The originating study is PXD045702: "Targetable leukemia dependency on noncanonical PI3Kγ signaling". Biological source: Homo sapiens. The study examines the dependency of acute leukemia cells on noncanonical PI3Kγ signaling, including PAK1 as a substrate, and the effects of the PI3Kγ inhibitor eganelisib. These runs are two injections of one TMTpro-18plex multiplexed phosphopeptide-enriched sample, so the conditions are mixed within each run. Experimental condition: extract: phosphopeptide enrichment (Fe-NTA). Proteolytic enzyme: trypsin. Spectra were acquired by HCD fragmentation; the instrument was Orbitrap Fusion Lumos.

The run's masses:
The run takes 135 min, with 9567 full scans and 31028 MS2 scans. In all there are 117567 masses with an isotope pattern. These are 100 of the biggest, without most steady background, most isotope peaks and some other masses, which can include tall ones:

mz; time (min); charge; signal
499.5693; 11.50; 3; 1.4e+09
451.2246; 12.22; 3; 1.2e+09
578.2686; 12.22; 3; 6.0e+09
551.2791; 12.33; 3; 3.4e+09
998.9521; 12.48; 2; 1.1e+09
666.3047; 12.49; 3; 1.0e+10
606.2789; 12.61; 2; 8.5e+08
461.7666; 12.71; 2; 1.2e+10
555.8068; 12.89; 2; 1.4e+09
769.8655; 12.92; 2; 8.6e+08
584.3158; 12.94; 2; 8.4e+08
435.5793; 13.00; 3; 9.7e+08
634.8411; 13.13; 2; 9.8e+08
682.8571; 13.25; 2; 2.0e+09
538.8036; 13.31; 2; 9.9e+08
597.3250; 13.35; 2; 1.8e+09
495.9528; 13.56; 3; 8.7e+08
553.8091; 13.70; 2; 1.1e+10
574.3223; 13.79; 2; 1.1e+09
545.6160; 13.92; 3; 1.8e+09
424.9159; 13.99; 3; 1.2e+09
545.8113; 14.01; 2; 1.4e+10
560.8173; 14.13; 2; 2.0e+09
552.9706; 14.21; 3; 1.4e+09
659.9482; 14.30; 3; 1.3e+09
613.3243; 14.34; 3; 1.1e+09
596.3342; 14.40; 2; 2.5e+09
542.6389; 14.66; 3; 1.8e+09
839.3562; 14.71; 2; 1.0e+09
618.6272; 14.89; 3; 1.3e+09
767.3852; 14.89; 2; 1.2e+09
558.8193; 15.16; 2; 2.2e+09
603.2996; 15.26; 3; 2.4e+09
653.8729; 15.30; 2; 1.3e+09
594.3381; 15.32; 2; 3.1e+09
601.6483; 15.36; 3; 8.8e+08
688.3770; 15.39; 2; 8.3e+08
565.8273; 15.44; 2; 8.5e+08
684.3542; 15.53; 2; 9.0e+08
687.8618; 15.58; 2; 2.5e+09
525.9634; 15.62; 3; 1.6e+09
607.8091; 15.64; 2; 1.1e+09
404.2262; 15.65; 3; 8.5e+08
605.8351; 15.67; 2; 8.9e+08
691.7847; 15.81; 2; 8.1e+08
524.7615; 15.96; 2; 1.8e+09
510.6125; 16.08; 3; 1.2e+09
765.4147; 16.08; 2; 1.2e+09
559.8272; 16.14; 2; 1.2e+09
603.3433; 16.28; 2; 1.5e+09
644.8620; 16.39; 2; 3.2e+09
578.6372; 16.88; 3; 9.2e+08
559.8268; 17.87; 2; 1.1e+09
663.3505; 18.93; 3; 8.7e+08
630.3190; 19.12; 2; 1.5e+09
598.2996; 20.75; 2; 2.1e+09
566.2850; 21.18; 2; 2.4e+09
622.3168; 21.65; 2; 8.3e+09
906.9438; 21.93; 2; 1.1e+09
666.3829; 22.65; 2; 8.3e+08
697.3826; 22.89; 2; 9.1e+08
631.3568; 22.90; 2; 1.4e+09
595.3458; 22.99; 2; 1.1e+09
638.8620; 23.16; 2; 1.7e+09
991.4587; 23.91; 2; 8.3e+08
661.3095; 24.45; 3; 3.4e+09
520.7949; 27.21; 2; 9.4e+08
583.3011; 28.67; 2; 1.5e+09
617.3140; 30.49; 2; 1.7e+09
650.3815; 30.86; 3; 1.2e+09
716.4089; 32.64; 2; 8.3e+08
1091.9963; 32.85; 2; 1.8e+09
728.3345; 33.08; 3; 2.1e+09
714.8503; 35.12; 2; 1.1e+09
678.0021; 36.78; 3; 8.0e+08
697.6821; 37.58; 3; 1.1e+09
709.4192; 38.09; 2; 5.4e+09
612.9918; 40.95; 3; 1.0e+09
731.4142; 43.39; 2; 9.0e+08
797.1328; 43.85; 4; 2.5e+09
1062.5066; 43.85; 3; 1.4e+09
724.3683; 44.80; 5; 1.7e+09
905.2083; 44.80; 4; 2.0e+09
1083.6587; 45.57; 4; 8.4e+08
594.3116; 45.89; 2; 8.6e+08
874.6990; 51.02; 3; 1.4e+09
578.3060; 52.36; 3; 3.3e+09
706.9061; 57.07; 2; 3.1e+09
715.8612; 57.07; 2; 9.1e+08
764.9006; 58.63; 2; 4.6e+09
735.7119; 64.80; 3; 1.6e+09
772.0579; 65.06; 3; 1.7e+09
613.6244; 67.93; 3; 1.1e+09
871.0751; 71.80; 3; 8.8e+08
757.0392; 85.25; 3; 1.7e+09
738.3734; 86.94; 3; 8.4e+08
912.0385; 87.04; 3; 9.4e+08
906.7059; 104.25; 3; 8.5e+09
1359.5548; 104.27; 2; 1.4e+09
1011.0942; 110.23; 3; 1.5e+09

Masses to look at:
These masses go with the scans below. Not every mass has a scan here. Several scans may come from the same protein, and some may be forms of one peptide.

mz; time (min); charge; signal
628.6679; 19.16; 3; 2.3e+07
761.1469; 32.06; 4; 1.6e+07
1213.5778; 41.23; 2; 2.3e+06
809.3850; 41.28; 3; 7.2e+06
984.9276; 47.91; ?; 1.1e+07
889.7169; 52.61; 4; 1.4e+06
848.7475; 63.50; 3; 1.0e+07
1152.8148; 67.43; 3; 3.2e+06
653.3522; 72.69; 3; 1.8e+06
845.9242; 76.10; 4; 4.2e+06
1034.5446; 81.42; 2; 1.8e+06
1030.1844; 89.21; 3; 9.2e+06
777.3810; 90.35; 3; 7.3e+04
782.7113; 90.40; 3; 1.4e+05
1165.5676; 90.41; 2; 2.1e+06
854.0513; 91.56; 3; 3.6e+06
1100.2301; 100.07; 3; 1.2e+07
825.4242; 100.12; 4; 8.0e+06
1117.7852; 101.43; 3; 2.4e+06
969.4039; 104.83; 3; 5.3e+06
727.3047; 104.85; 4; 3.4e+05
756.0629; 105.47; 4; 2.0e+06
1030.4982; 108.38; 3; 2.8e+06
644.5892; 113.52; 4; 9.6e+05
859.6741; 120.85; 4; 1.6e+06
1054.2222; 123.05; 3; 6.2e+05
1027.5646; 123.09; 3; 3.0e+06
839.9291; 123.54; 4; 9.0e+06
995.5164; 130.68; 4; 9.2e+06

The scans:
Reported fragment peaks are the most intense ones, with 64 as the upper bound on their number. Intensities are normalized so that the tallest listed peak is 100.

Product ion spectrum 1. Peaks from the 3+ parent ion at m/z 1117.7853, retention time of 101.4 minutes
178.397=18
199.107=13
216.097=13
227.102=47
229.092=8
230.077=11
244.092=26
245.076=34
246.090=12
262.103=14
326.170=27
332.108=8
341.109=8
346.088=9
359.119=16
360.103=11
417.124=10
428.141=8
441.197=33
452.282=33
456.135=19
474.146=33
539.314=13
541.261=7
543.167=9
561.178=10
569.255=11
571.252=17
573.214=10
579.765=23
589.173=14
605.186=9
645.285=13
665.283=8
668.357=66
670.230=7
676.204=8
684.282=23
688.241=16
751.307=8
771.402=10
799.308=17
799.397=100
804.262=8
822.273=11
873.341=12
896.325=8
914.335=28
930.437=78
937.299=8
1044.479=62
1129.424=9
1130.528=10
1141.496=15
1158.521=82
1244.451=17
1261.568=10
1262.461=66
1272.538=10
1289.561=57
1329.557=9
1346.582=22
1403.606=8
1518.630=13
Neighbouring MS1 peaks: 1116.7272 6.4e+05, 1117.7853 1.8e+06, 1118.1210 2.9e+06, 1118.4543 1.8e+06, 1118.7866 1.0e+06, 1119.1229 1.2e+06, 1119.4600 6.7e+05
Possible peptides:
- (+304.21)-FSEMMNNMGGDEDVDLPEVDGADDDSQD, probability 99%
From: Prostaglandin E synthase 3 (PTGES3, Q15185)
Explained peaks: [(262.10, "y2"), (822.27, "y8"), (937.30, "y9"), (1262.46, "y12"), (452.28, "b1"), (539.31, "b2"), (668.36, "b3"), (799.40, "b4"), (930.44, "b5"), (1044.48, "b6"), (1158.52, "b7"), (1289.56, "b8"), (1346.58, "b9"), (1403.61, "b10"), (1518.63, "b11"), (244.09, "y2-H2O"), (245.08, "y2-NH3"), (332.11, "y3-NH3"), (561.18, "y5-H2O"), (676.20, "y6-H2O"), (804.26, "y8-H2O"), (1244.45, "y12-H2O"), (1141.50, "b7-NH3"), (1272.54, "b8-NH3"), (1329.56, "b9-NH3"), (771.40, "a4"), (1130.53, "a7"), (1261.57, "a8"), (199.11, "PE-CO internal"), (216.10, "SQ internal"), (227.10, "PE internal"), (229.09, "NN internal"), (230.08, "GGD internal"), (246.09, "MN internal"), (326.17, "DLP internal"), (346.09, "DDD internal"), (359.12, "GGDE internal"), (360.10, "DED internal"), (417.12, "GDED internal"), (441.20, "PEVD internal"), (569.26, "PEVDGA internal")]

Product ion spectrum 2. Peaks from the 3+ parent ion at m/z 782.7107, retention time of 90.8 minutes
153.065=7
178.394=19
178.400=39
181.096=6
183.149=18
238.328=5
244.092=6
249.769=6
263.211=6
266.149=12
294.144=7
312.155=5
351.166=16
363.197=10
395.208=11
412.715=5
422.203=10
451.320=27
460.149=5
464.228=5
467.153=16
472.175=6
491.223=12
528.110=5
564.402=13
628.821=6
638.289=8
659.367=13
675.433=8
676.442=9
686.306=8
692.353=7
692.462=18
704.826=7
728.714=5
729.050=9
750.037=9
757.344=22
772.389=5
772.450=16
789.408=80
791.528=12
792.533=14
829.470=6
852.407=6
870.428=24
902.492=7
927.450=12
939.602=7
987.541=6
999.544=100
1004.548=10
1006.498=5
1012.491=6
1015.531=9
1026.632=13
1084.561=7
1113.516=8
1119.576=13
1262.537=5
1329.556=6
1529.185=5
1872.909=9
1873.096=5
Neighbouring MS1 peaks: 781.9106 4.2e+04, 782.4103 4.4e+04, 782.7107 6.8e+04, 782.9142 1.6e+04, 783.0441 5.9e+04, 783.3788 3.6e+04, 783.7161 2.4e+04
Possible peptides:
- (+304.21)-S(+79.97)VDAIGGESM(+15.99)PIPTIDTSR, probability 99%
From: Poly(A) polymerase gamma (PAPOLG, Q9BWT3)
Explained peaks: [(363.20, "y3"), (692.35, "y6"), (789.41, "y7"), (395.21, "y7++"), (902.49, "y8"), (999.54, "y9"), (686.31, "b3"), (757.34, "b4"), (870.43, "b5"), (927.45, "b6"), (1113.52, "b8"), (772.39, "y7-NH3"), (659.37, "b4-H3PO4"), (772.45, "b5-H3PO4"), (829.47, "b6-H3PO4"), (1015.53, "b8-H3PO4"), (1329.56, "b10-H2O"), (244.09, "GGE internal")]

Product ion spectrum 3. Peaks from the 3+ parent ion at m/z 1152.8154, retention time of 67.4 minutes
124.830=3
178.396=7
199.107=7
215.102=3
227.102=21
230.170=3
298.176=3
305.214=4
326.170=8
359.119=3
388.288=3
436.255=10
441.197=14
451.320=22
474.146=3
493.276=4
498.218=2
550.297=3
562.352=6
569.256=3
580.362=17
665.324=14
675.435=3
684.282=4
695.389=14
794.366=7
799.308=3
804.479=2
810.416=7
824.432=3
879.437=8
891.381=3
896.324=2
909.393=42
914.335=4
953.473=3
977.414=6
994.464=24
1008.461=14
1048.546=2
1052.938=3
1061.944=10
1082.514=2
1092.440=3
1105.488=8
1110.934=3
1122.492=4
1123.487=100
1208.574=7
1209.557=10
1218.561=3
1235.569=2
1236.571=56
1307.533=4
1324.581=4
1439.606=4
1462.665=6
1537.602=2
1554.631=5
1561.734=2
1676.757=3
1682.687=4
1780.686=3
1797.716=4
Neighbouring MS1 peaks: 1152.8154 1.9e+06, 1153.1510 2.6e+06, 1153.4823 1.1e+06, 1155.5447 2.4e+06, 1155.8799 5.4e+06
Possible peptides:
- (+304.21)-MGGDEDVDLPEVDGADDDSQDS(+79.97)DDEK(+304.21), probability 99%
From: Prostaglandin E synthase 3 (PTGES3, Q15185)
Explained peaks: [(451.32, "y1"), (580.36, "y2"), (695.39, "y3"), (810.42, "y4"), (977.41, "y5"), (1092.44, "y6"), (1307.53, "y8"), (1110.93, "y17++"), (436.26, "b1"), (493.28, "b2"), (550.30, "b3"), (665.32, "b4"), (794.37, "b5"), (909.39, "b6"), (1008.46, "b7"), (1123.49, "b8"), (1236.57, "b9"), (1462.67, "b11"), (1561.73, "b12"), (1676.76, "b13"), (562.35, "y2-H2O"), (879.44, "y5-H3PO4"), (994.46, "y6-H3PO4"), (1209.56, "y8-H3PO4"), (1324.58, "y9-H3PO4"), (1439.61, "y10-H3PO4"), (1554.63, "y11-H3PO4"), (1682.69, "y13-H3PO4"), (1797.72, "y14-H3PO4"), (1061.94, "y17-H3PO4++"), (891.38, "b6-H2O"), (1105.49, "b8-H2O"), (1218.56, "b9-H2O"), (1208.57, "a9"), (199.11, "PE-CO internal"), (215.10, "DV internal"), (227.10, "PE internal"), (326.17, "DLP internal"), (359.12, "GGDE internal"), (441.20, "PEVD internal"), (498.22, "PEVDG internal"), (569.26, "PEVDGA internal"), (305.21, "whole tag")]

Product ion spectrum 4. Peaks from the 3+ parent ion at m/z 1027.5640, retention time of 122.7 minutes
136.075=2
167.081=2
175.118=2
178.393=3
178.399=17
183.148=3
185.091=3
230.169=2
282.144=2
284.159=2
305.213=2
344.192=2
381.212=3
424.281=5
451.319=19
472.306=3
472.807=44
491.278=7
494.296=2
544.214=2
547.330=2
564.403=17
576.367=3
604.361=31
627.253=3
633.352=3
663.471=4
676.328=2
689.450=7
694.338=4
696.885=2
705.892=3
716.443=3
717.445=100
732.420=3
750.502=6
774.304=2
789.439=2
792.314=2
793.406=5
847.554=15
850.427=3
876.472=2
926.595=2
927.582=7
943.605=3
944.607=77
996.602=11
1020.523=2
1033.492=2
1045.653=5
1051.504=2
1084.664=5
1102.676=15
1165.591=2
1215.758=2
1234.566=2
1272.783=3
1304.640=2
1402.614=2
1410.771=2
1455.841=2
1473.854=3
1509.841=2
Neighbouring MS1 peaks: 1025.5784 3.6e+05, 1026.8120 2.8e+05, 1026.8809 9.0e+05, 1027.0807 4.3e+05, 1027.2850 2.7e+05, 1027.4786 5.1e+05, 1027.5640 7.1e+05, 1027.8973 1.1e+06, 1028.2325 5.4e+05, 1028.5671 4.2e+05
Possible peptides:
- (+304.21)-GELIPIS(+79.97)PSTEVGGSGIGTPPSVLK(+304.21), probability 95%
From: Myb-related protein B (MYBL2, P10244)
Explained peaks: [(451.32, "y1"), (564.40, "y2"), (663.47, "y3"), (750.50, "y4"), (847.55, "y5"), (424.28, "y5++"), (944.61, "y6"), (472.81, "y6++"), (1045.65, "y7"), (1102.68, "y8"), (1215.76, "y9"), (1272.78, "y10"), (1473.85, "y13"), (491.28, "b2"), (604.36, "b3"), (717.45, "b4"), (927.58, "b6"), (926.60, "y6-H2O"), (1084.66, "y8-H2O"), (1455.84, "y13-H2O"), (996.60, "b7-H3PO4"), (1410.77, "b11-H3PO4"), (1509.84, "b12-H3PO4"), (576.37, "a3"), (689.45, "a4"), (167.08, "PS-H2O internal"), (185.09, "PS internal"), (282.14, "PPS internal"), (284.16, "PSV internal"), (381.21, "PPSV internal"), (494.30, "PPSVL internal"), (305.21, "whole tag")]

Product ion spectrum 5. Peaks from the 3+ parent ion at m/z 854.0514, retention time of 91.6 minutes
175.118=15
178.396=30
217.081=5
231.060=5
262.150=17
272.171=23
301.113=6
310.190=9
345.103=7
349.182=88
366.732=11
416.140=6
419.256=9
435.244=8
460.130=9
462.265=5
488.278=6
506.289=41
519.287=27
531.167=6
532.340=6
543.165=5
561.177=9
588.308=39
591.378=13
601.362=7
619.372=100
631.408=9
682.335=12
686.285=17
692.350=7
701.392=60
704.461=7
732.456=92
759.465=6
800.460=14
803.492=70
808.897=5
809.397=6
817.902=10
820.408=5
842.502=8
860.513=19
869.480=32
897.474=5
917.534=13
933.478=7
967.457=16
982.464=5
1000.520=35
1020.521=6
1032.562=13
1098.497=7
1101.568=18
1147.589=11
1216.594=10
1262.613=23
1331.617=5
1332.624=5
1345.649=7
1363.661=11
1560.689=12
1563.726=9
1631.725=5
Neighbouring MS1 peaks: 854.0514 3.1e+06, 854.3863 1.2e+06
Possible peptides: no confident match

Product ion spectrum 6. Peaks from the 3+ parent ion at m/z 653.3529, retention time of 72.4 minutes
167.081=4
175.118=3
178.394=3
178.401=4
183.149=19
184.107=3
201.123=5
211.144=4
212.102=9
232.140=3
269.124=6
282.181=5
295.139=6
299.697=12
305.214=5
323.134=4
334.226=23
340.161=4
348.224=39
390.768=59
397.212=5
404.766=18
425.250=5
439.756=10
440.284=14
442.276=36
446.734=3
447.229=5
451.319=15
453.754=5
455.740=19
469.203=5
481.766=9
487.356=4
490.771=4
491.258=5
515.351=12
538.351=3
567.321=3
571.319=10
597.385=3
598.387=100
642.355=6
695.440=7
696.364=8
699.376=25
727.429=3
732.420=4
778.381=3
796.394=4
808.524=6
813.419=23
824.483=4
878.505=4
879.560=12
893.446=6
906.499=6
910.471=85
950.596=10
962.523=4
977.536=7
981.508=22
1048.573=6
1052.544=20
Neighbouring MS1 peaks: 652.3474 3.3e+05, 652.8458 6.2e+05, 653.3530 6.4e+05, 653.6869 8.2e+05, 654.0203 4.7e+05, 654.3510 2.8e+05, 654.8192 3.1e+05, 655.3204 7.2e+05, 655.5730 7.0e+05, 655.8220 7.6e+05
Possible peptides: no confident match

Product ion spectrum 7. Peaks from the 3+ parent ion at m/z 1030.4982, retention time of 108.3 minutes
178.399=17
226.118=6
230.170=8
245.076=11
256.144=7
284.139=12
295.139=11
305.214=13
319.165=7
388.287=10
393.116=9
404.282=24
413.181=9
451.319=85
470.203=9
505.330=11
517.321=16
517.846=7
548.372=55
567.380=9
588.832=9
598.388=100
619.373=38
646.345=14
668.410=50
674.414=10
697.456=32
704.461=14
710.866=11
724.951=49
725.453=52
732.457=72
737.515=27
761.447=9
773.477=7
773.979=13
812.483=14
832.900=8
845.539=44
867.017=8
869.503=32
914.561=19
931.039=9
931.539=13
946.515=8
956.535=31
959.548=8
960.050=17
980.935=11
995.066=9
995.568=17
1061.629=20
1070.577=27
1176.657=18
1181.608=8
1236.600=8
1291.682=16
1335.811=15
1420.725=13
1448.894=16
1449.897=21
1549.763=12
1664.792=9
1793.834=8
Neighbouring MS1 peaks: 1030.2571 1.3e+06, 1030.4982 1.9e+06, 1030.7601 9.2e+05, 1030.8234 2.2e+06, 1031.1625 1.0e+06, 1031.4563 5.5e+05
Possible peptides:
- (+304.21)-VTNIIS(+79.97)FDDEEDEQNSGDVFK(+304.21), probability 90%
From: Sorting nexin-29 (SNX29, Q8TEQ0)
Explained peaks: [(451.32, "y1"), (598.39, "y2"), (697.46, "y3"), (812.48, "y4"), (869.50, "y5"), (956.54, "y6"), (1070.58, "y7"), (404.28, "b1"), (505.33, "b2"), (619.37, "b3"), (732.46, "b4"), (845.54, "b5"), (1181.61, "y8-NH3"), (914.56, "b6-H3PO4"), (1061.63, "b7-H3PO4"), (1176.66, "b8-H3PO4"), (1291.68, "b9-H3PO4"), (1420.73, "b10-H3PO4"), (1549.76, "b11-H3PO4"), (1664.79, "b12-H3PO4"), (1793.83, "b13-H3PO4"), (704.46, "a4"), (245.08, "DE internal"), (305.21, "whole tag")]

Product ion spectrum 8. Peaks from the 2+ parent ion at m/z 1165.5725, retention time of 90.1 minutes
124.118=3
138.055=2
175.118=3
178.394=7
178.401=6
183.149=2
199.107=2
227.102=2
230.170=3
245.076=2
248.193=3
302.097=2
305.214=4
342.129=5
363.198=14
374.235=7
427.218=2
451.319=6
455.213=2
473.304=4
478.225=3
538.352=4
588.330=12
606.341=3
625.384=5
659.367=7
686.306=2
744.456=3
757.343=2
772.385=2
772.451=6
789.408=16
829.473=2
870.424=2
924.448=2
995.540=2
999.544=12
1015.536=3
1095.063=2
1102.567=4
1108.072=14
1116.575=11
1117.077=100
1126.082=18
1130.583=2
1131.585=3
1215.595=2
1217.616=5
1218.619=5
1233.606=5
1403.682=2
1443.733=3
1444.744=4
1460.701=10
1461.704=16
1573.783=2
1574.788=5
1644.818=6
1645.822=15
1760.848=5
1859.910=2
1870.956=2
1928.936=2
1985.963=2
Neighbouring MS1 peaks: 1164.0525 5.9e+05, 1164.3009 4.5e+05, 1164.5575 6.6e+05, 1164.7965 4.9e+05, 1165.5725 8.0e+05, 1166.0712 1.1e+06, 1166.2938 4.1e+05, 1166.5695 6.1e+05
Compared with scan 2, the neutral mass is about 15.98 Da lighter. Recurring here: scan 2's b3, b4, b5, y3, y7 and y9.
Possible peptides:
- (+304.21)-S(+79.97)VDAIGGESMPIPTIDTSR, probability 99%
From: Poly(A) polymerase gamma (PAPOLG, Q9BWT3)
Explained peaks: [(175.12, "y1"), (363.20, "y3"), (478.23, "y4"), (789.41, "y7"), (999.54, "y9"), (1130.58, "y10"), (1217.62, "y11"), (1403.68, "y13"), (1460.70, "y14"), (1573.78, "y15"), (1644.82, "y16"), (686.31, "b3"), (757.34, "b4"), (870.42, "b5"), (772.39, "y7-NH3"), (473.30, "b2-H3PO4"), (588.33, "b3-H3PO4"), (659.37, "b4-H3PO4"), (772.45, "b5-H3PO4"), (829.47, "b6-H3PO4"), (1015.54, "b8-H3PO4"), (1102.57, "b9-H3PO4"), (1233.61, "b10-H3PO4"), (1443.73, "b12-H3PO4"), (1116.58, "precursor-H3PO4++"), (427.22, "PTID internal"), (305.21, "whole tag"), (1131.59, "y10 M+1"), (1218.62, "y11 M+1"), (1444.74, "b12-H3PO4 M+1"), (1461.70, "y14 M+1")]

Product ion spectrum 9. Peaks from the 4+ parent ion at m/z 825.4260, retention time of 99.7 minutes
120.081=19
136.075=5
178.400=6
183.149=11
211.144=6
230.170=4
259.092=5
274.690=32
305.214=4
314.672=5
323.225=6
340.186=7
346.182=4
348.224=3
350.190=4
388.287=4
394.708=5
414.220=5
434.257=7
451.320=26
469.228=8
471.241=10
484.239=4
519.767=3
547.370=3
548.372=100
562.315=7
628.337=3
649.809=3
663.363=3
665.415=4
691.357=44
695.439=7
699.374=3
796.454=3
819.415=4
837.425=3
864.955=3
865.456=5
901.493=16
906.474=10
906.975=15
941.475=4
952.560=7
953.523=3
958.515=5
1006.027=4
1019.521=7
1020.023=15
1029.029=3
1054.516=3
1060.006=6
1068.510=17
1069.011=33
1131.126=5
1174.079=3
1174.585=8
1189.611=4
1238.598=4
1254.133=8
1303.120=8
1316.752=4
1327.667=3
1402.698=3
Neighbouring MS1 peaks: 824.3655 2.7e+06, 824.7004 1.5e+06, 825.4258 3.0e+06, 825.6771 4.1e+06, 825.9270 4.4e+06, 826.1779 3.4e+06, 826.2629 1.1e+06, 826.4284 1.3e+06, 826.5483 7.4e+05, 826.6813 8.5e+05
Possible peptides:
- (+304.21)-EQEPIGTDLDAVRT(+79.97)PEPLEEFPK(+304.21), probability 99%
From: Myb-related protein B (MYBL2, P10244)
Explained peaks: [(451.32, "y1"), (548.37, "y2"), (274.69, "y2++"), (695.44, "y3"), (348.22, "y3++"), (953.52, "y5"), (434.26, "b1"), (562.32, "b2"), (691.36, "b3"), (901.49, "b5"), (958.52, "b6"), (1174.59, "b8"), (1402.70, "b10"), (864.96, "b13++"), (1068.51, "b16++"), (906.47, "b14-H3PO4++"), (1019.52, "b16-H3PO4++"), (1060.01, "b16-NH3++"), (663.36, "a3"), (183.15, "PI-CO internal"), (211.14, "PI internal"), (259.09, "EE internal"), (340.19, "EPI internal"), (469.23, "EPLE internal"), (484.24, "PIGTD internal"), (120.08, "imm(F)"), (305.21, "whole tag"), (865.46, "b13++ M+1"), (906.98, "b14-H3PO4++ M+1"), (1020.02, "b16-H3PO4++ M+1"), (1069.01, "b16++ M+1")]

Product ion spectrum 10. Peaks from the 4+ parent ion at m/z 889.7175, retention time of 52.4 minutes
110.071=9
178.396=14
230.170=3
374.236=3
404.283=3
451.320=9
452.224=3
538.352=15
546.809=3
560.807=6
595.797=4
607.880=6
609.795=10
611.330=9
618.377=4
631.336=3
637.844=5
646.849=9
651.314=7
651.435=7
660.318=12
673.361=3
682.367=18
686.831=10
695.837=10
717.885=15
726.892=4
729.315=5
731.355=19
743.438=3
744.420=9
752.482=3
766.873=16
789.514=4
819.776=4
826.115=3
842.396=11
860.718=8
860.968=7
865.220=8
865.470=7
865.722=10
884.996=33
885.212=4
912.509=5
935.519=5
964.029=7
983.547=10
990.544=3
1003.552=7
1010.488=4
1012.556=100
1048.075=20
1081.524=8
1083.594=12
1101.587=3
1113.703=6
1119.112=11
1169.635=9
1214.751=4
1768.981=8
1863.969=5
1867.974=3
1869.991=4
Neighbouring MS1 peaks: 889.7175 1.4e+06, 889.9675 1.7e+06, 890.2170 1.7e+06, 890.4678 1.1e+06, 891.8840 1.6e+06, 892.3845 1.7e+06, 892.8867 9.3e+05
Possible peptides:
- (+304.21)-S(+79.97)AGELPAAHTAAAPGTPGEAAETPARPGLAK(+304.21), probability 99%
From: SH2B adapter protein 3 (SH2B3, Q9UQQ2)
Explained peaks: [(451.32, "y1"), (789.51, "y5"), (1113.70, "y8"), (1214.75, "y9"), (607.88, "y9++"), (743.44, "y12++"), (1768.98, "y15"), (885.00, "y15++"), (935.52, "y16++"), (964.03, "y17++"), (1012.56, "y18++"), (1048.08, "y19++"), (1083.59, "y20++"), (1119.11, "y21++"), (1169.64, "y22++"), (729.32, "b4"), (842.40, "b5"), (1010.49, "b7"), (1081.52, "b8"), (609.80, "b9++"), (660.32, "b10++"), (695.84, "b11++"), (731.36, "b12++"), (766.87, "b13++"), (1003.55, "y18-H2O++"), (631.34, "b4-H3PO4"), (744.42, "b5-H3PO4"), (912.51, "b7-H3PO4"), (983.55, "b8-H3PO4"), (560.81, "b9-H3PO4++"), (611.33, "b10-H3PO4++"), (651.31, "b10-H2O++"), (646.85, "b11-H3PO4++"), (686.83, "b11-H2O++"), (682.37, "b12-H3PO4++"), (717.89, "b13-H3PO4++"), (865.22, "precursor-H3PO4++++"), (885.21, "precursor-H2O++++"), (110.07, "imm(H)"), (865.47, "precursor-H3PO4++++ M+1"), (865.72, "precursor-H3PO4++++ M+2")]

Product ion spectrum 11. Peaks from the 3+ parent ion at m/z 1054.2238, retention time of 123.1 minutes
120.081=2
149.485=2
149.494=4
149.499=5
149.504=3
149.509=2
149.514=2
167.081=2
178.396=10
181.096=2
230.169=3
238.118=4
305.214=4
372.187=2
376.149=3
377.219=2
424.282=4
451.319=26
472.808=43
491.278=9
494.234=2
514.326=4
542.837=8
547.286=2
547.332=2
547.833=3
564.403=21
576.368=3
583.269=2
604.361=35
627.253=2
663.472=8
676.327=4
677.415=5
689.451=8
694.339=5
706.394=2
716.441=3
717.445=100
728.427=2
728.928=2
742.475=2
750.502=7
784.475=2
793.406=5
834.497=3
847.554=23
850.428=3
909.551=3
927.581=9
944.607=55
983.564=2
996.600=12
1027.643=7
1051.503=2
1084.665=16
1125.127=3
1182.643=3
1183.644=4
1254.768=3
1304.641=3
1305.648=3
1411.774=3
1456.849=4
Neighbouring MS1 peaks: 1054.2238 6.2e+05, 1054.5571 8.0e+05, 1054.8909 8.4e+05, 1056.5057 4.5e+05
Relative to scan 4, the neutral mass is about 79.98 Da heavier. Recurring here: scan 4's y1, y2, y3, y4, y5, y5++, y6 and y6++. Moved by the same mass: that scan's y8 to 1182.64.
Possible peptides:
- (+304.21)-GELIPIS(+79.97)PSTEVGGSGIGT(+79.97)PPSVLK(+304.21), probability 98%
From: Myb-related protein B (MYBL2, P10244)
Explained peaks: [(451.32, "y1"), (564.40, "y2"), (663.47, "y3"), (750.50, "y4"), (847.55, "y5"), (424.28, "y5++"), (944.61, "y6"), (472.81, "y6++"), (1182.64, "y8"), (491.28, "b2"), (604.36, "b3"), (717.45, "b4"), (927.58, "b6"), (1027.64, "y7-H3PO4"), (514.33, "y7-H3PO4++"), (1084.67, "y8-H3PO4"), (542.84, "y8-H3PO4++"), (1254.77, "y10-H3PO4"), (728.43, "y13-H3PO4++"), (996.60, "b7-H3PO4"), (576.37, "a3"), (689.45, "a4"), (305.21, "whole tag"), (728.93, "y13-H3PO4++ M+1"), (1183.64, "y8 M+1")]

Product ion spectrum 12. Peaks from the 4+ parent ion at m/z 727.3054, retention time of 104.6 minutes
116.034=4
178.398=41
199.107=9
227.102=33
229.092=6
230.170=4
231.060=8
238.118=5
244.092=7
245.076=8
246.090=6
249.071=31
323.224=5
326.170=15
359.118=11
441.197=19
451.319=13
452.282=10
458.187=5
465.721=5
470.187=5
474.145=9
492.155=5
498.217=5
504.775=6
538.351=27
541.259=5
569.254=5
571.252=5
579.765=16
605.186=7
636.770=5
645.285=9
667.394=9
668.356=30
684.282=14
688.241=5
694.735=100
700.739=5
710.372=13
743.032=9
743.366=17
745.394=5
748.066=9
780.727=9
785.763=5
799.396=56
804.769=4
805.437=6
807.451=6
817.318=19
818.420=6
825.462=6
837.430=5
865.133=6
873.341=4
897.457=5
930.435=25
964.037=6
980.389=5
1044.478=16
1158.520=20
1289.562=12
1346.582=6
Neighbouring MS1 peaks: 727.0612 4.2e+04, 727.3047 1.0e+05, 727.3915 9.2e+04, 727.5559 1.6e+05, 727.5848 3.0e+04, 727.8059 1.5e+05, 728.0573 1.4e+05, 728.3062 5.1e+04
Relative to scan 1, the neutral mass is about 445.14 Da lighter. Shared peaks include that scan's b1, b3, b4, b5, b6, b7, b8 and b9. Moved by the same mass: that scan's y9 to 492.16 (y5 here), y12 to 817.32 (y8 here).
Possible peptides:
- (+304.21)-FSEMMNNMGGDEDVDLPEVDGADD, probability 90%
From: Prostaglandin E synthase 3 (PTGES3, Q15185)
Explained peaks: [(249.07, "y2"), (492.16, "y5"), (817.32, "y8"), (452.28, "b1"), (668.36, "b3"), (799.40, "b4"), (930.44, "b5"), (1044.48, "b6"), (1158.52, "b7"), (1289.56, "b8"), (1346.58, "b9"), (116.03, "y1-H2O"), (231.06, "y2-H2O"), (359.12, "y4-H2O"), (474.15, "y5-H2O"), (244.09, "DGA internal"), (246.09, "MGG internal"), (326.17, "DLP internal"), (441.20, "PEVD internal"), (498.22, "PEVDG internal"), (569.25, "PEVDGA internal")]

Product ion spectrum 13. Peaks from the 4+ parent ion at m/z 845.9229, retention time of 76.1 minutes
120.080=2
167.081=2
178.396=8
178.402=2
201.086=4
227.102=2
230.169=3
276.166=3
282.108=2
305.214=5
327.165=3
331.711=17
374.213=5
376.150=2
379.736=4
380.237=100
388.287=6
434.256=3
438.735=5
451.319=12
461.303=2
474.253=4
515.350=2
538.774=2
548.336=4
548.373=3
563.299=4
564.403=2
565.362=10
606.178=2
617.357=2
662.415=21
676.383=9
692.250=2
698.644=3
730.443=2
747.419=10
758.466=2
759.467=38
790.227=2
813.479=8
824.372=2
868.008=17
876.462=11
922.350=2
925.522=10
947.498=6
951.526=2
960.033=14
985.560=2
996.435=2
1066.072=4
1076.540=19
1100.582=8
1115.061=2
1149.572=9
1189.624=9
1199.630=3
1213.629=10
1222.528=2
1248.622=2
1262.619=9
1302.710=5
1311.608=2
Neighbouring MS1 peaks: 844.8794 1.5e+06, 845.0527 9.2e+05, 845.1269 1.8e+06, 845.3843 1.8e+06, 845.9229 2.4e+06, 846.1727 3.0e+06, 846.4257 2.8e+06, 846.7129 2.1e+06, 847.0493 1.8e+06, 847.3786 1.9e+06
Possible peptides:
- (+304.21)-EELAEAEIIK(+304.21)DS(+79.97)PDS(+79.97)PEPPNK(+304.21), probability 99%
From: Integrator complex subunit 13 (INTS13, Q9NVM9)
Explained peaks: [(451.32, "y1"), (565.36, "y2"), (662.42, "y3"), (331.71, "y3++"), (759.47, "y4"), (380.24, "y4++"), (985.56, "y6"), (434.26, "b1"), (563.30, "b2"), (676.38, "b3"), (747.42, "b4"), (876.46, "b5"), (947.50, "b6"), (1076.54, "b7"), (1189.62, "b8"), (1302.71, "b9"), (868.01, "b10++"), (925.52, "b11++"), (1115.06, "b14++"), (1311.61, "b17++"), (548.34, "y2-NH3"), (960.03, "b12-H3PO4++"), (1066.07, "b14-H3PO4++"), (1149.57, "b15-H3PO4++"), (1262.62, "b17-H3PO4++"), (201.09, "AE internal"), (227.10, "PE internal"), (606.18, "PDS(+79.97)PE internal"), (305.21, "whole tag")]

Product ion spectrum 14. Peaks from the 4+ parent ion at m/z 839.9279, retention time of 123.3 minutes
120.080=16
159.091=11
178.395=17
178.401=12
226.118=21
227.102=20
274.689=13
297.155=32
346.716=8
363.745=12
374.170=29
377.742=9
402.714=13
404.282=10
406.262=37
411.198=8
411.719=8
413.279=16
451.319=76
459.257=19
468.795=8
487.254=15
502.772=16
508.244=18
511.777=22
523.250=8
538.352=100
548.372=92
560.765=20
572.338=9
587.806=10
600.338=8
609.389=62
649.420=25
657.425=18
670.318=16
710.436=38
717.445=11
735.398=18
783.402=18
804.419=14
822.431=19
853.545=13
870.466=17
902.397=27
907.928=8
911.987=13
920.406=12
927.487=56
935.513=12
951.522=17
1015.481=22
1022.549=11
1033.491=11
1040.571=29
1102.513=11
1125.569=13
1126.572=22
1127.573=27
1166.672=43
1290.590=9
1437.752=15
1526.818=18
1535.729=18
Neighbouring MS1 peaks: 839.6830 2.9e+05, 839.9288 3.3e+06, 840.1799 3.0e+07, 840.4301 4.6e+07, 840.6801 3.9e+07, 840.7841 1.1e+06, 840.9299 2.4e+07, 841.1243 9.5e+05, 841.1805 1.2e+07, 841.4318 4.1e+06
Possible peptides:
- (+304.21)-VALS(+79.97)PVTEN(+0.98)STSLSFLDSC(+57.02)NSLTPK(+304.21), probability 35%
- (+304.21)-VALS(+79.97)PVTENSTSLSFLDSC(+57.02)N(+0.98)SLTPK(+304.21), probability 30%
- (+304.21)-VALS(+79.97)PVTENSTSLSFLDSC(+57.02)NSLTPK(+304.21) with an M+1 precursor, probability 25%
From: Myb-related protein B (MYBL2, P10244)
Explained peaks (top candidate): [(451.32, "y1"), (548.37, "y2"), (274.69, "y2++"), (649.42, "y3"), (404.28, "b1"), (951.52, "b6"), (657.43, "b4-H3PO4"), (853.55, "b6-H3PO4"), (120.08, "imm(F)")]

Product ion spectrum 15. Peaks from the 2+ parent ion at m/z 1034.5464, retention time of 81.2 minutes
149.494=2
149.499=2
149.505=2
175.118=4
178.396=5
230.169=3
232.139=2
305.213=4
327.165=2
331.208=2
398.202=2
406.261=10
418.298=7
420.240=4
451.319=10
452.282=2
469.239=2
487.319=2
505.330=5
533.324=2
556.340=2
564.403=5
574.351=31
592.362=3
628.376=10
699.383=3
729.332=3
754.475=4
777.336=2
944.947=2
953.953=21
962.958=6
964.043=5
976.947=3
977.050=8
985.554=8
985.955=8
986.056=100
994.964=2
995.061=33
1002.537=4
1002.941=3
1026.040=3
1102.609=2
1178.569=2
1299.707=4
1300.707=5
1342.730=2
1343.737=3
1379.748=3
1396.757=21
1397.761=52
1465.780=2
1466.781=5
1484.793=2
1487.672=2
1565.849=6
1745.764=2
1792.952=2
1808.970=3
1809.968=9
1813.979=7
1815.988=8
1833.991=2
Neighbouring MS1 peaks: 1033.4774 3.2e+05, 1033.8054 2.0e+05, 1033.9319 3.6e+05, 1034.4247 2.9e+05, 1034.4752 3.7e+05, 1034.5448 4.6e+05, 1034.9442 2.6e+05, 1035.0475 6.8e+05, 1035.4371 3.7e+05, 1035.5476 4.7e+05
Possible peptides:
- (+304.21)-TVS(+79.97)PPTVC(+57.02)TIPTVVGR, probability 99%
From: Poly(A) polymerase gamma (PAPOLG, Q9BWT3)
Explained peaks: [(175.12, "y1"), (232.14, "y2"), (331.21, "y3"), (628.38, "y6"), (1002.54, "y9"), (1299.71, "y12"), (1396.76, "y13"), (406.26, "b1"), (505.33, "b2"), (1465.78, "y14-H3PO4"), (487.32, "b2-H2O"), (574.35, "b3-H3PO4"), (1342.73, "b10-H3PO4"), (985.55, "precursor-H3PO4++"), (305.21, "whole tag"), (1300.71, "y12 M+1")]

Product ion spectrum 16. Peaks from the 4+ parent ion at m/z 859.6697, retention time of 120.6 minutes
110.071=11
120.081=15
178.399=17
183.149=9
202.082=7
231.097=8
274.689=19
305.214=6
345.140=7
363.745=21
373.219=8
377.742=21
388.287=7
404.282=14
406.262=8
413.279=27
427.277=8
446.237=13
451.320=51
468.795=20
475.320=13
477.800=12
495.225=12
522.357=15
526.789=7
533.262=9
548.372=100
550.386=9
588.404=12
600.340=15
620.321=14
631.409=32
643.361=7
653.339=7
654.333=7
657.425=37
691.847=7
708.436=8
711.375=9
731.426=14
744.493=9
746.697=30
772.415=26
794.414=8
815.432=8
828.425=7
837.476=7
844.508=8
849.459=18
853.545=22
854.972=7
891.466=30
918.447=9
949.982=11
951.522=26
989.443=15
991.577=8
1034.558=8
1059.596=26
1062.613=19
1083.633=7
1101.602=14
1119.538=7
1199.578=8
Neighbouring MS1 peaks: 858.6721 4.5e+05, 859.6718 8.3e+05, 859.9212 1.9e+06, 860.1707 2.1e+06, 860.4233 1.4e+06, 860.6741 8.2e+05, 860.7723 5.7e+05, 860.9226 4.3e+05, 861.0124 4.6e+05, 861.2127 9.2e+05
Possible peptides:
- (+304.21)-VALS(+79.97)PVTENSTSLSFLDSC(+57.02)NSLT(+79.97)PK(+304.21), probability 85%
From: Myb-related protein B (MYBL2, P10244)
Explained peaks: [(451.32, "y1"), (548.37, "y2"), (274.69, "y2++"), (404.28, "b1"), (475.32, "b2"), (588.40, "b3"), (951.52, "b6"), (631.41, "y3-H3PO4"), (711.38, "y3-H2O"), (744.49, "y4-H3PO4"), (654.33, "y9-H3PO4++"), (657.43, "b4-H3PO4"), (853.55, "b6-H3PO4"), (1034.56, "b7-H2O"), (1083.63, "b8-H3PO4"), (345.14, "TEN internal"), (120.08, "imm(F)"), (305.21, "whole tag")]

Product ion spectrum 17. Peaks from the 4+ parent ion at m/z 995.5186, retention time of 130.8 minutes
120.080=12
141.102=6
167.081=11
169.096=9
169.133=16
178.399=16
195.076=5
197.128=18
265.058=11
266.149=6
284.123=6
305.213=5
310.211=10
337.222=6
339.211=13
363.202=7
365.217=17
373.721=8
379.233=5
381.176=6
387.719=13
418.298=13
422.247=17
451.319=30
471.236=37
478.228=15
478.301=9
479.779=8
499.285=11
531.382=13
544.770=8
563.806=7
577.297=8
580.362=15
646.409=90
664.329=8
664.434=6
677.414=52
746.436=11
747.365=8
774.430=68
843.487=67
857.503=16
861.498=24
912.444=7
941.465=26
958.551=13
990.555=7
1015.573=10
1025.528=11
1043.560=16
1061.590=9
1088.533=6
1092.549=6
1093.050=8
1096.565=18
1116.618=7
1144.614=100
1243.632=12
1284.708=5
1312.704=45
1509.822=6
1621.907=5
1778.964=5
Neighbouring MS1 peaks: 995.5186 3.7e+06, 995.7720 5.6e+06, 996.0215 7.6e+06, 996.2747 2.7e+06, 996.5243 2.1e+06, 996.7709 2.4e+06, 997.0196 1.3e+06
Possible peptides:
- (+304.21)-ILDPNTGEPAPVLSSPPPADVSTFLAFPS(+79.97)PEK(+304.21), probability 99%
From: Ran GTPase-activating protein 1 (RANGAP1, P46060)
Explained peaks: [(451.32, "y1"), (580.36, "y2"), (677.41, "y3"), (339.21, "y3++"), (941.47, "y5"), (471.24, "y5++"), (1088.53, "y6"), (544.77, "y6++"), (1092.55, "y17++"), (418.30, "b1"), (531.38, "b2"), (646.41, "b3"), (857.50, "b5"), (958.55, "b6"), (1015.57, "b7"), (1144.61, "b8"), (1312.70, "b10"), (1621.91, "b13"), (746.44, "y4-H3PO4"), (373.72, "y4-H3PO4++"), (843.49, "y5-H3PO4"), (422.25, "y5-H3PO4++"), (990.56, "y6-H3PO4"), (1061.59, "y7-H3PO4"), (1509.82, "y11-H3PO4"), (1043.56, "y17-H3PO4++"), (1116.62, "a8"), (1284.71, "a10"), (141.10, "PA-CO internal"), (169.10, "PA internal"), (169.13, "PV-CO internal"), (197.13, "PV internal"), (265.06, "PS(+79.97) internal"), (266.15, "PAP internal"), (284.12, "GEP internal"), (310.21, "PVL internal"), (363.20, "PPPA internal"), (365.22, "PAPV internal"), (381.18, "PPAD internal"), (478.23, "PPPAD internal"), (478.30, "PAPVL internal"), (577.30, "PPPADV internal"), (120.08, "imm(F)"), (305.21, "whole tag"), (1093.05, "y17++ M+1")]

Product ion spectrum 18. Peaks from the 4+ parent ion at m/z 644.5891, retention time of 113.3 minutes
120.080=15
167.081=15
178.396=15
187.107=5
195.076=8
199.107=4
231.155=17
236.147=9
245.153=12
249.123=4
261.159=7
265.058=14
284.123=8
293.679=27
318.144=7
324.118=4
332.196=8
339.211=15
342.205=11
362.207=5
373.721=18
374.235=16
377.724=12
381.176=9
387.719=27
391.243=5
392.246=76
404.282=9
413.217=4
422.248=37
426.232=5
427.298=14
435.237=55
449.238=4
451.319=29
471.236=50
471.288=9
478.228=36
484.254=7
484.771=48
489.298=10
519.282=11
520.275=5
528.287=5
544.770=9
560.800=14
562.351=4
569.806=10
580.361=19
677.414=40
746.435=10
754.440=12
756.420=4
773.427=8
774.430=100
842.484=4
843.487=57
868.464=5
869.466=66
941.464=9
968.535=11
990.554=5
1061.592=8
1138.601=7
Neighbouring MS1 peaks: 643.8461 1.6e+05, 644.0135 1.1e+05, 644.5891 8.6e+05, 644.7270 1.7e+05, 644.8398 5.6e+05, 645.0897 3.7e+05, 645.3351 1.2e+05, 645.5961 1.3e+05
Against scan 17, the neutral mass is about 1403.72 Da lighter. The peaks in common include that scan's y1, y2, y3, y3++, y5, y5++ and y6++.
Possible peptides:
- (+304.21)-SPPPADVSTFLAFPS(+79.97)PEK(+304.21), probability 99%
From: Ran GTPase-activating protein 1 (RANGAP1, P46060)
Explained peaks: [(451.32, "y1"), (580.36, "y2"), (677.41, "y3"), (339.21, "y3++"), (941.46, "y5"), (471.24, "y5++"), (544.77, "y6++"), (392.25, "b1"), (489.30, "b2"), (754.44, "b5"), (869.47, "b6"), (968.54, "b7"), (562.35, "y2-H2O"), (746.44, "y4-H3PO4"), (373.72, "y4-H3PO4++"), (843.49, "y5-H3PO4"), (422.25, "y5-H3PO4++"), (990.55, "y6-H3PO4"), (1061.59, "y7-H3PO4"), (471.29, "b2-H2O"), (1138.60, "b9-H2O"), (187.11, "VS internal"), (249.12, "TF internal"), (261.16, "FL internal"), (265.06, "PS(+79.97) internal"), (284.12, "PAD internal"), (332.20, "FLA internal"), (362.21, "TFL internal"), (381.18, "PPAD internal"), (449.24, "STFL internal"), (478.23, "PPPAD internal"), (120.08, "imm(F)")]

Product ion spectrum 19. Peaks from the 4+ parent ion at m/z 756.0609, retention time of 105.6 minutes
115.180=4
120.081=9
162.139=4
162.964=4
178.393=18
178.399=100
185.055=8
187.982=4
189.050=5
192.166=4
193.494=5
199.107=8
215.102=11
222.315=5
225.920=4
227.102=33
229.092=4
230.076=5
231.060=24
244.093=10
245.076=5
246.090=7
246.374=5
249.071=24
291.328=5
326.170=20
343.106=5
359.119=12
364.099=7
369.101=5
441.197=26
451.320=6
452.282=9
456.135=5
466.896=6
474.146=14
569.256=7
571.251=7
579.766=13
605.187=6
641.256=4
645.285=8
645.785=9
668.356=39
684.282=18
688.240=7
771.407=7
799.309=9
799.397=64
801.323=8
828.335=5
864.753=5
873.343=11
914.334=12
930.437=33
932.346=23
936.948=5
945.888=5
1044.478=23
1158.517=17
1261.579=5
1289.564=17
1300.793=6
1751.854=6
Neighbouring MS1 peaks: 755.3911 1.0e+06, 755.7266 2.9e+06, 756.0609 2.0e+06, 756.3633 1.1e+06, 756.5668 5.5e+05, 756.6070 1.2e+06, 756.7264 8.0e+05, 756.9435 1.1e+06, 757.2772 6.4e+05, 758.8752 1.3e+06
Against scan 12, this peptide measures about 115.02 Da heavier. Shared peaks include scan 12's b1, b3, b4, b5, b6, b7, b8 and y2. Moved by the same mass: scan 12's y8 to 932.35 (y9 here).
Possible peptides:
- (+304.21)-FSEMMNNMGGDEDVDLPEVDGADDD, probability 90%
From: Prostaglandin E synthase 3 (PTGES3, Q15185)
Explained peaks: [(249.07, "y2"), (364.10, "y3"), (932.35, "y9"), (452.28, "b1"), (668.36, "b3"), (799.40, "b4"), (930.44, "b5"), (1044.48, "b6"), (1158.52, "b7"), (1289.56, "b8"), (231.06, "y2-H2O"), (474.15, "y5-H2O"), (688.24, "y7-H2O"), (914.33, "y9-H2O"), (771.41, "a4"), (230.08, "GGD internal"), (244.09, "DGA internal"), (246.09, "MGG internal"), (326.17, "DLP internal"), (359.12, "GGDE internal"), (441.20, "PEVD internal"), (569.26, "PEVDGA internal"), (120.08, "imm(F)")]

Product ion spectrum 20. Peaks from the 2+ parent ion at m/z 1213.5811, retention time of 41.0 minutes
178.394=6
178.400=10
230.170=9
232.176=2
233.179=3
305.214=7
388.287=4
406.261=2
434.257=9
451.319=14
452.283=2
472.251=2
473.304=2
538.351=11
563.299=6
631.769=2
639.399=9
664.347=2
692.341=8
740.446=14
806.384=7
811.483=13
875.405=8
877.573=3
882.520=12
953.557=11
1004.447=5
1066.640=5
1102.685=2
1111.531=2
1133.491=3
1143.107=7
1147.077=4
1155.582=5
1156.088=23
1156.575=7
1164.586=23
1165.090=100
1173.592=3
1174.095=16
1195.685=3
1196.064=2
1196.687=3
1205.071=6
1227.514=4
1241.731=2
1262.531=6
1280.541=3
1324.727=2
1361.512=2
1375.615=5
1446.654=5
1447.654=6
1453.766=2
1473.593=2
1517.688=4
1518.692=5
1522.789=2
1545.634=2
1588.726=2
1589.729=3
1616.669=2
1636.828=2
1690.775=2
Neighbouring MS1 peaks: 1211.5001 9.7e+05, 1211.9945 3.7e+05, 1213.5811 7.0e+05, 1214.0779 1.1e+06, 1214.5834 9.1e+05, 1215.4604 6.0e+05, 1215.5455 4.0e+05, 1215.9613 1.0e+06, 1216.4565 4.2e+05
Possible peptides:
- (+304.21)-EEENS(+79.97)EEELAAATTSK(+304.21), probability 99%
From: Myb-related protein B (MYBL2, P10244)
Explained peaks: [(451.32, "y1"), (538.35, "y2"), (639.40, "y3"), (740.45, "y4"), (811.48, "y5"), (882.52, "y6"), (953.56, "y7"), (1066.64, "y8"), (1195.69, "y9"), (1324.73, "y10"), (1453.77, "y11"), (434.26, "b1"), (563.30, "b2"), (692.34, "b3"), (806.38, "b4"), (1473.59, "b9"), (1522.79, "y12-H3PO4"), (1636.83, "y13-H3PO4"), (875.41, "b5-H3PO4"), (1004.45, "b6-H3PO4"), (1133.49, "b7-H3PO4"), (1262.53, "b8-H3PO4"), (1375.62, "b9-H3PO4"), (1446.65, "b10-H3PO4"), (1517.69, "b11-H3PO4"), (1588.73, "b12-H3PO4"), (406.26, "a1"), (664.35, "a3"), (1164.59, "precursor-H3PO4++"), (1205.07, "precursor-NH3++"), (305.21, "whole tag"), (1196.69, "y9 M+1"), (1447.65, "b10-H3PO4 M+1"), (1518.69, "b11-H3PO4 M+1"), (1589.73, "b12-H3PO4 M+1")]

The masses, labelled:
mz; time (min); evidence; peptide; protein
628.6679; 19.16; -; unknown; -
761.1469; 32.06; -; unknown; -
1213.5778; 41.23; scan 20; (+304.21)-EEENS(+79.97)EEELAAATTSK(+304.21); MYBL2
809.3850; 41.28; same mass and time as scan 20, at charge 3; (+304.21)-EEENS(+79.97)EEELAAATTSK(+304.21); MYBL2
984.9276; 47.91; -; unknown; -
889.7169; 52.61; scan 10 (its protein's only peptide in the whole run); (+304.21)-S(+79.97)AGELPAAHTAAAPGTPGEAAETPARPGLAK(+304.21); SH2B3 (rests on one peptide)
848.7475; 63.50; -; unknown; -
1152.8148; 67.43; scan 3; (+304.21)-MGGDEDVDLPEVDGADDDSQDS(+79.97)DDEK(+304.21); PTGES3
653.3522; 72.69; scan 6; unknown; -
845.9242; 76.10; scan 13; (+304.21)-EELAEAEIIK(+304.21)DS(+79.97)PDS(+79.97)PEPPNK(+304.21); INTS13
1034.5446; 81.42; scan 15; (+304.21)-TVS(+79.97)PPTVC(+57.02)TIPTVVGR; PAPOLG
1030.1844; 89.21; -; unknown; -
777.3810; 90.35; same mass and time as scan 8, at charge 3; (+304.21)-S(+79.97)VDAIGGESMPIPTIDTSR; PAPOLG
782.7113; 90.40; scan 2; (+304.21)-S(+79.97)VDAIGGESM(+15.99)PIPTIDTSR; PAPOLG
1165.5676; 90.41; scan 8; (+304.21)-S(+79.97)VDAIGGESMPIPTIDTSR; PAPOLG
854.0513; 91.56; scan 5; unknown; -
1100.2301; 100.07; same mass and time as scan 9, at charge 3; (+304.21)-EQEPIGTDLDAVRT(+79.97)PEPLEEFPK(+304.21); MYBL2
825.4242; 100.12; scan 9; (+304.21)-EQEPIGTDLDAVRT(+79.97)PEPLEEFPK(+304.21); MYBL2
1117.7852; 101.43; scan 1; (+304.21)-FSEMMNNMGGDEDVDLPEVDGADDDSQD; PTGES3
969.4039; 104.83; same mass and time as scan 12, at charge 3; (+304.21)-FSEMMNNMGGDEDVDLPEVDGADD; PTGES3
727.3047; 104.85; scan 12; (+304.21)-FSEMMNNMGGDEDVDLPEVDGADD; PTGES3
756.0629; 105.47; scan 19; (+304.21)-FSEMMNNMGGDEDVDLPEVDGADDD; PTGES3
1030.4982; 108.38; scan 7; (+304.21)-VTNIIS(+79.97)FDDEEDEQNSGDVFK(+304.21); SNX29
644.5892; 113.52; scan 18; (+304.21)-SPPPADVSTFLAFPS(+79.97)PEK(+304.21); RANGAP1
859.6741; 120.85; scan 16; (+304.21)-VALS(+79.97)PVTENSTSLSFLDSC(+57.02)NSLT(+79.97)PK(+304.21); MYBL2
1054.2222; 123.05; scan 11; (+304.21)-GELIPIS(+79.97)PSTEVGGSGIGT(+79.97)PPSVLK(+304.21); MYBL2
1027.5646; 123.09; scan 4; (+304.21)-GELIPIS(+79.97)PSTEVGGSGIGTPPSVLK(+304.21); MYBL2
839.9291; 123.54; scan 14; (+304.21)-VALS(+79.97)PVTEN(+0.98)STSLSFLDSC(+57.02)NSLTPK(+304.21) (uncertain); MYBL2
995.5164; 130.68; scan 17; (+304.21)-ILDPNTGEPAPVLSSPPPADVSTFLAFPS(+79.97)PEK(+304.21); RANGAP1

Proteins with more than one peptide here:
- Scans 1, 3, 12 and 19: 4 peptides of Prostaglandin E synthase 3 (PTGES3, Q15185). These scans cover residues 123-155 of its 160 residues.
- Scans 2, 8 and 15: 2 peptides of Poly(A) polymerase gamma (PAPOLG, Q9BWT3). These scans cover residues 597-612 and 684-702 of its 736 residues.
- Scans 4, 9, 11, 14, 16 and 20: 4 peptides of Myb-related protein B (MYBL2, P10244). These scans cover residues 237-275, 387-411 and 418-442 of its 700 residues.
- Scans 17 and 18: 2 peptides of Ran GTPase-activating protein 1 (RANGAP1, P46060). These scans cover residues 414-445 of its 587 residues.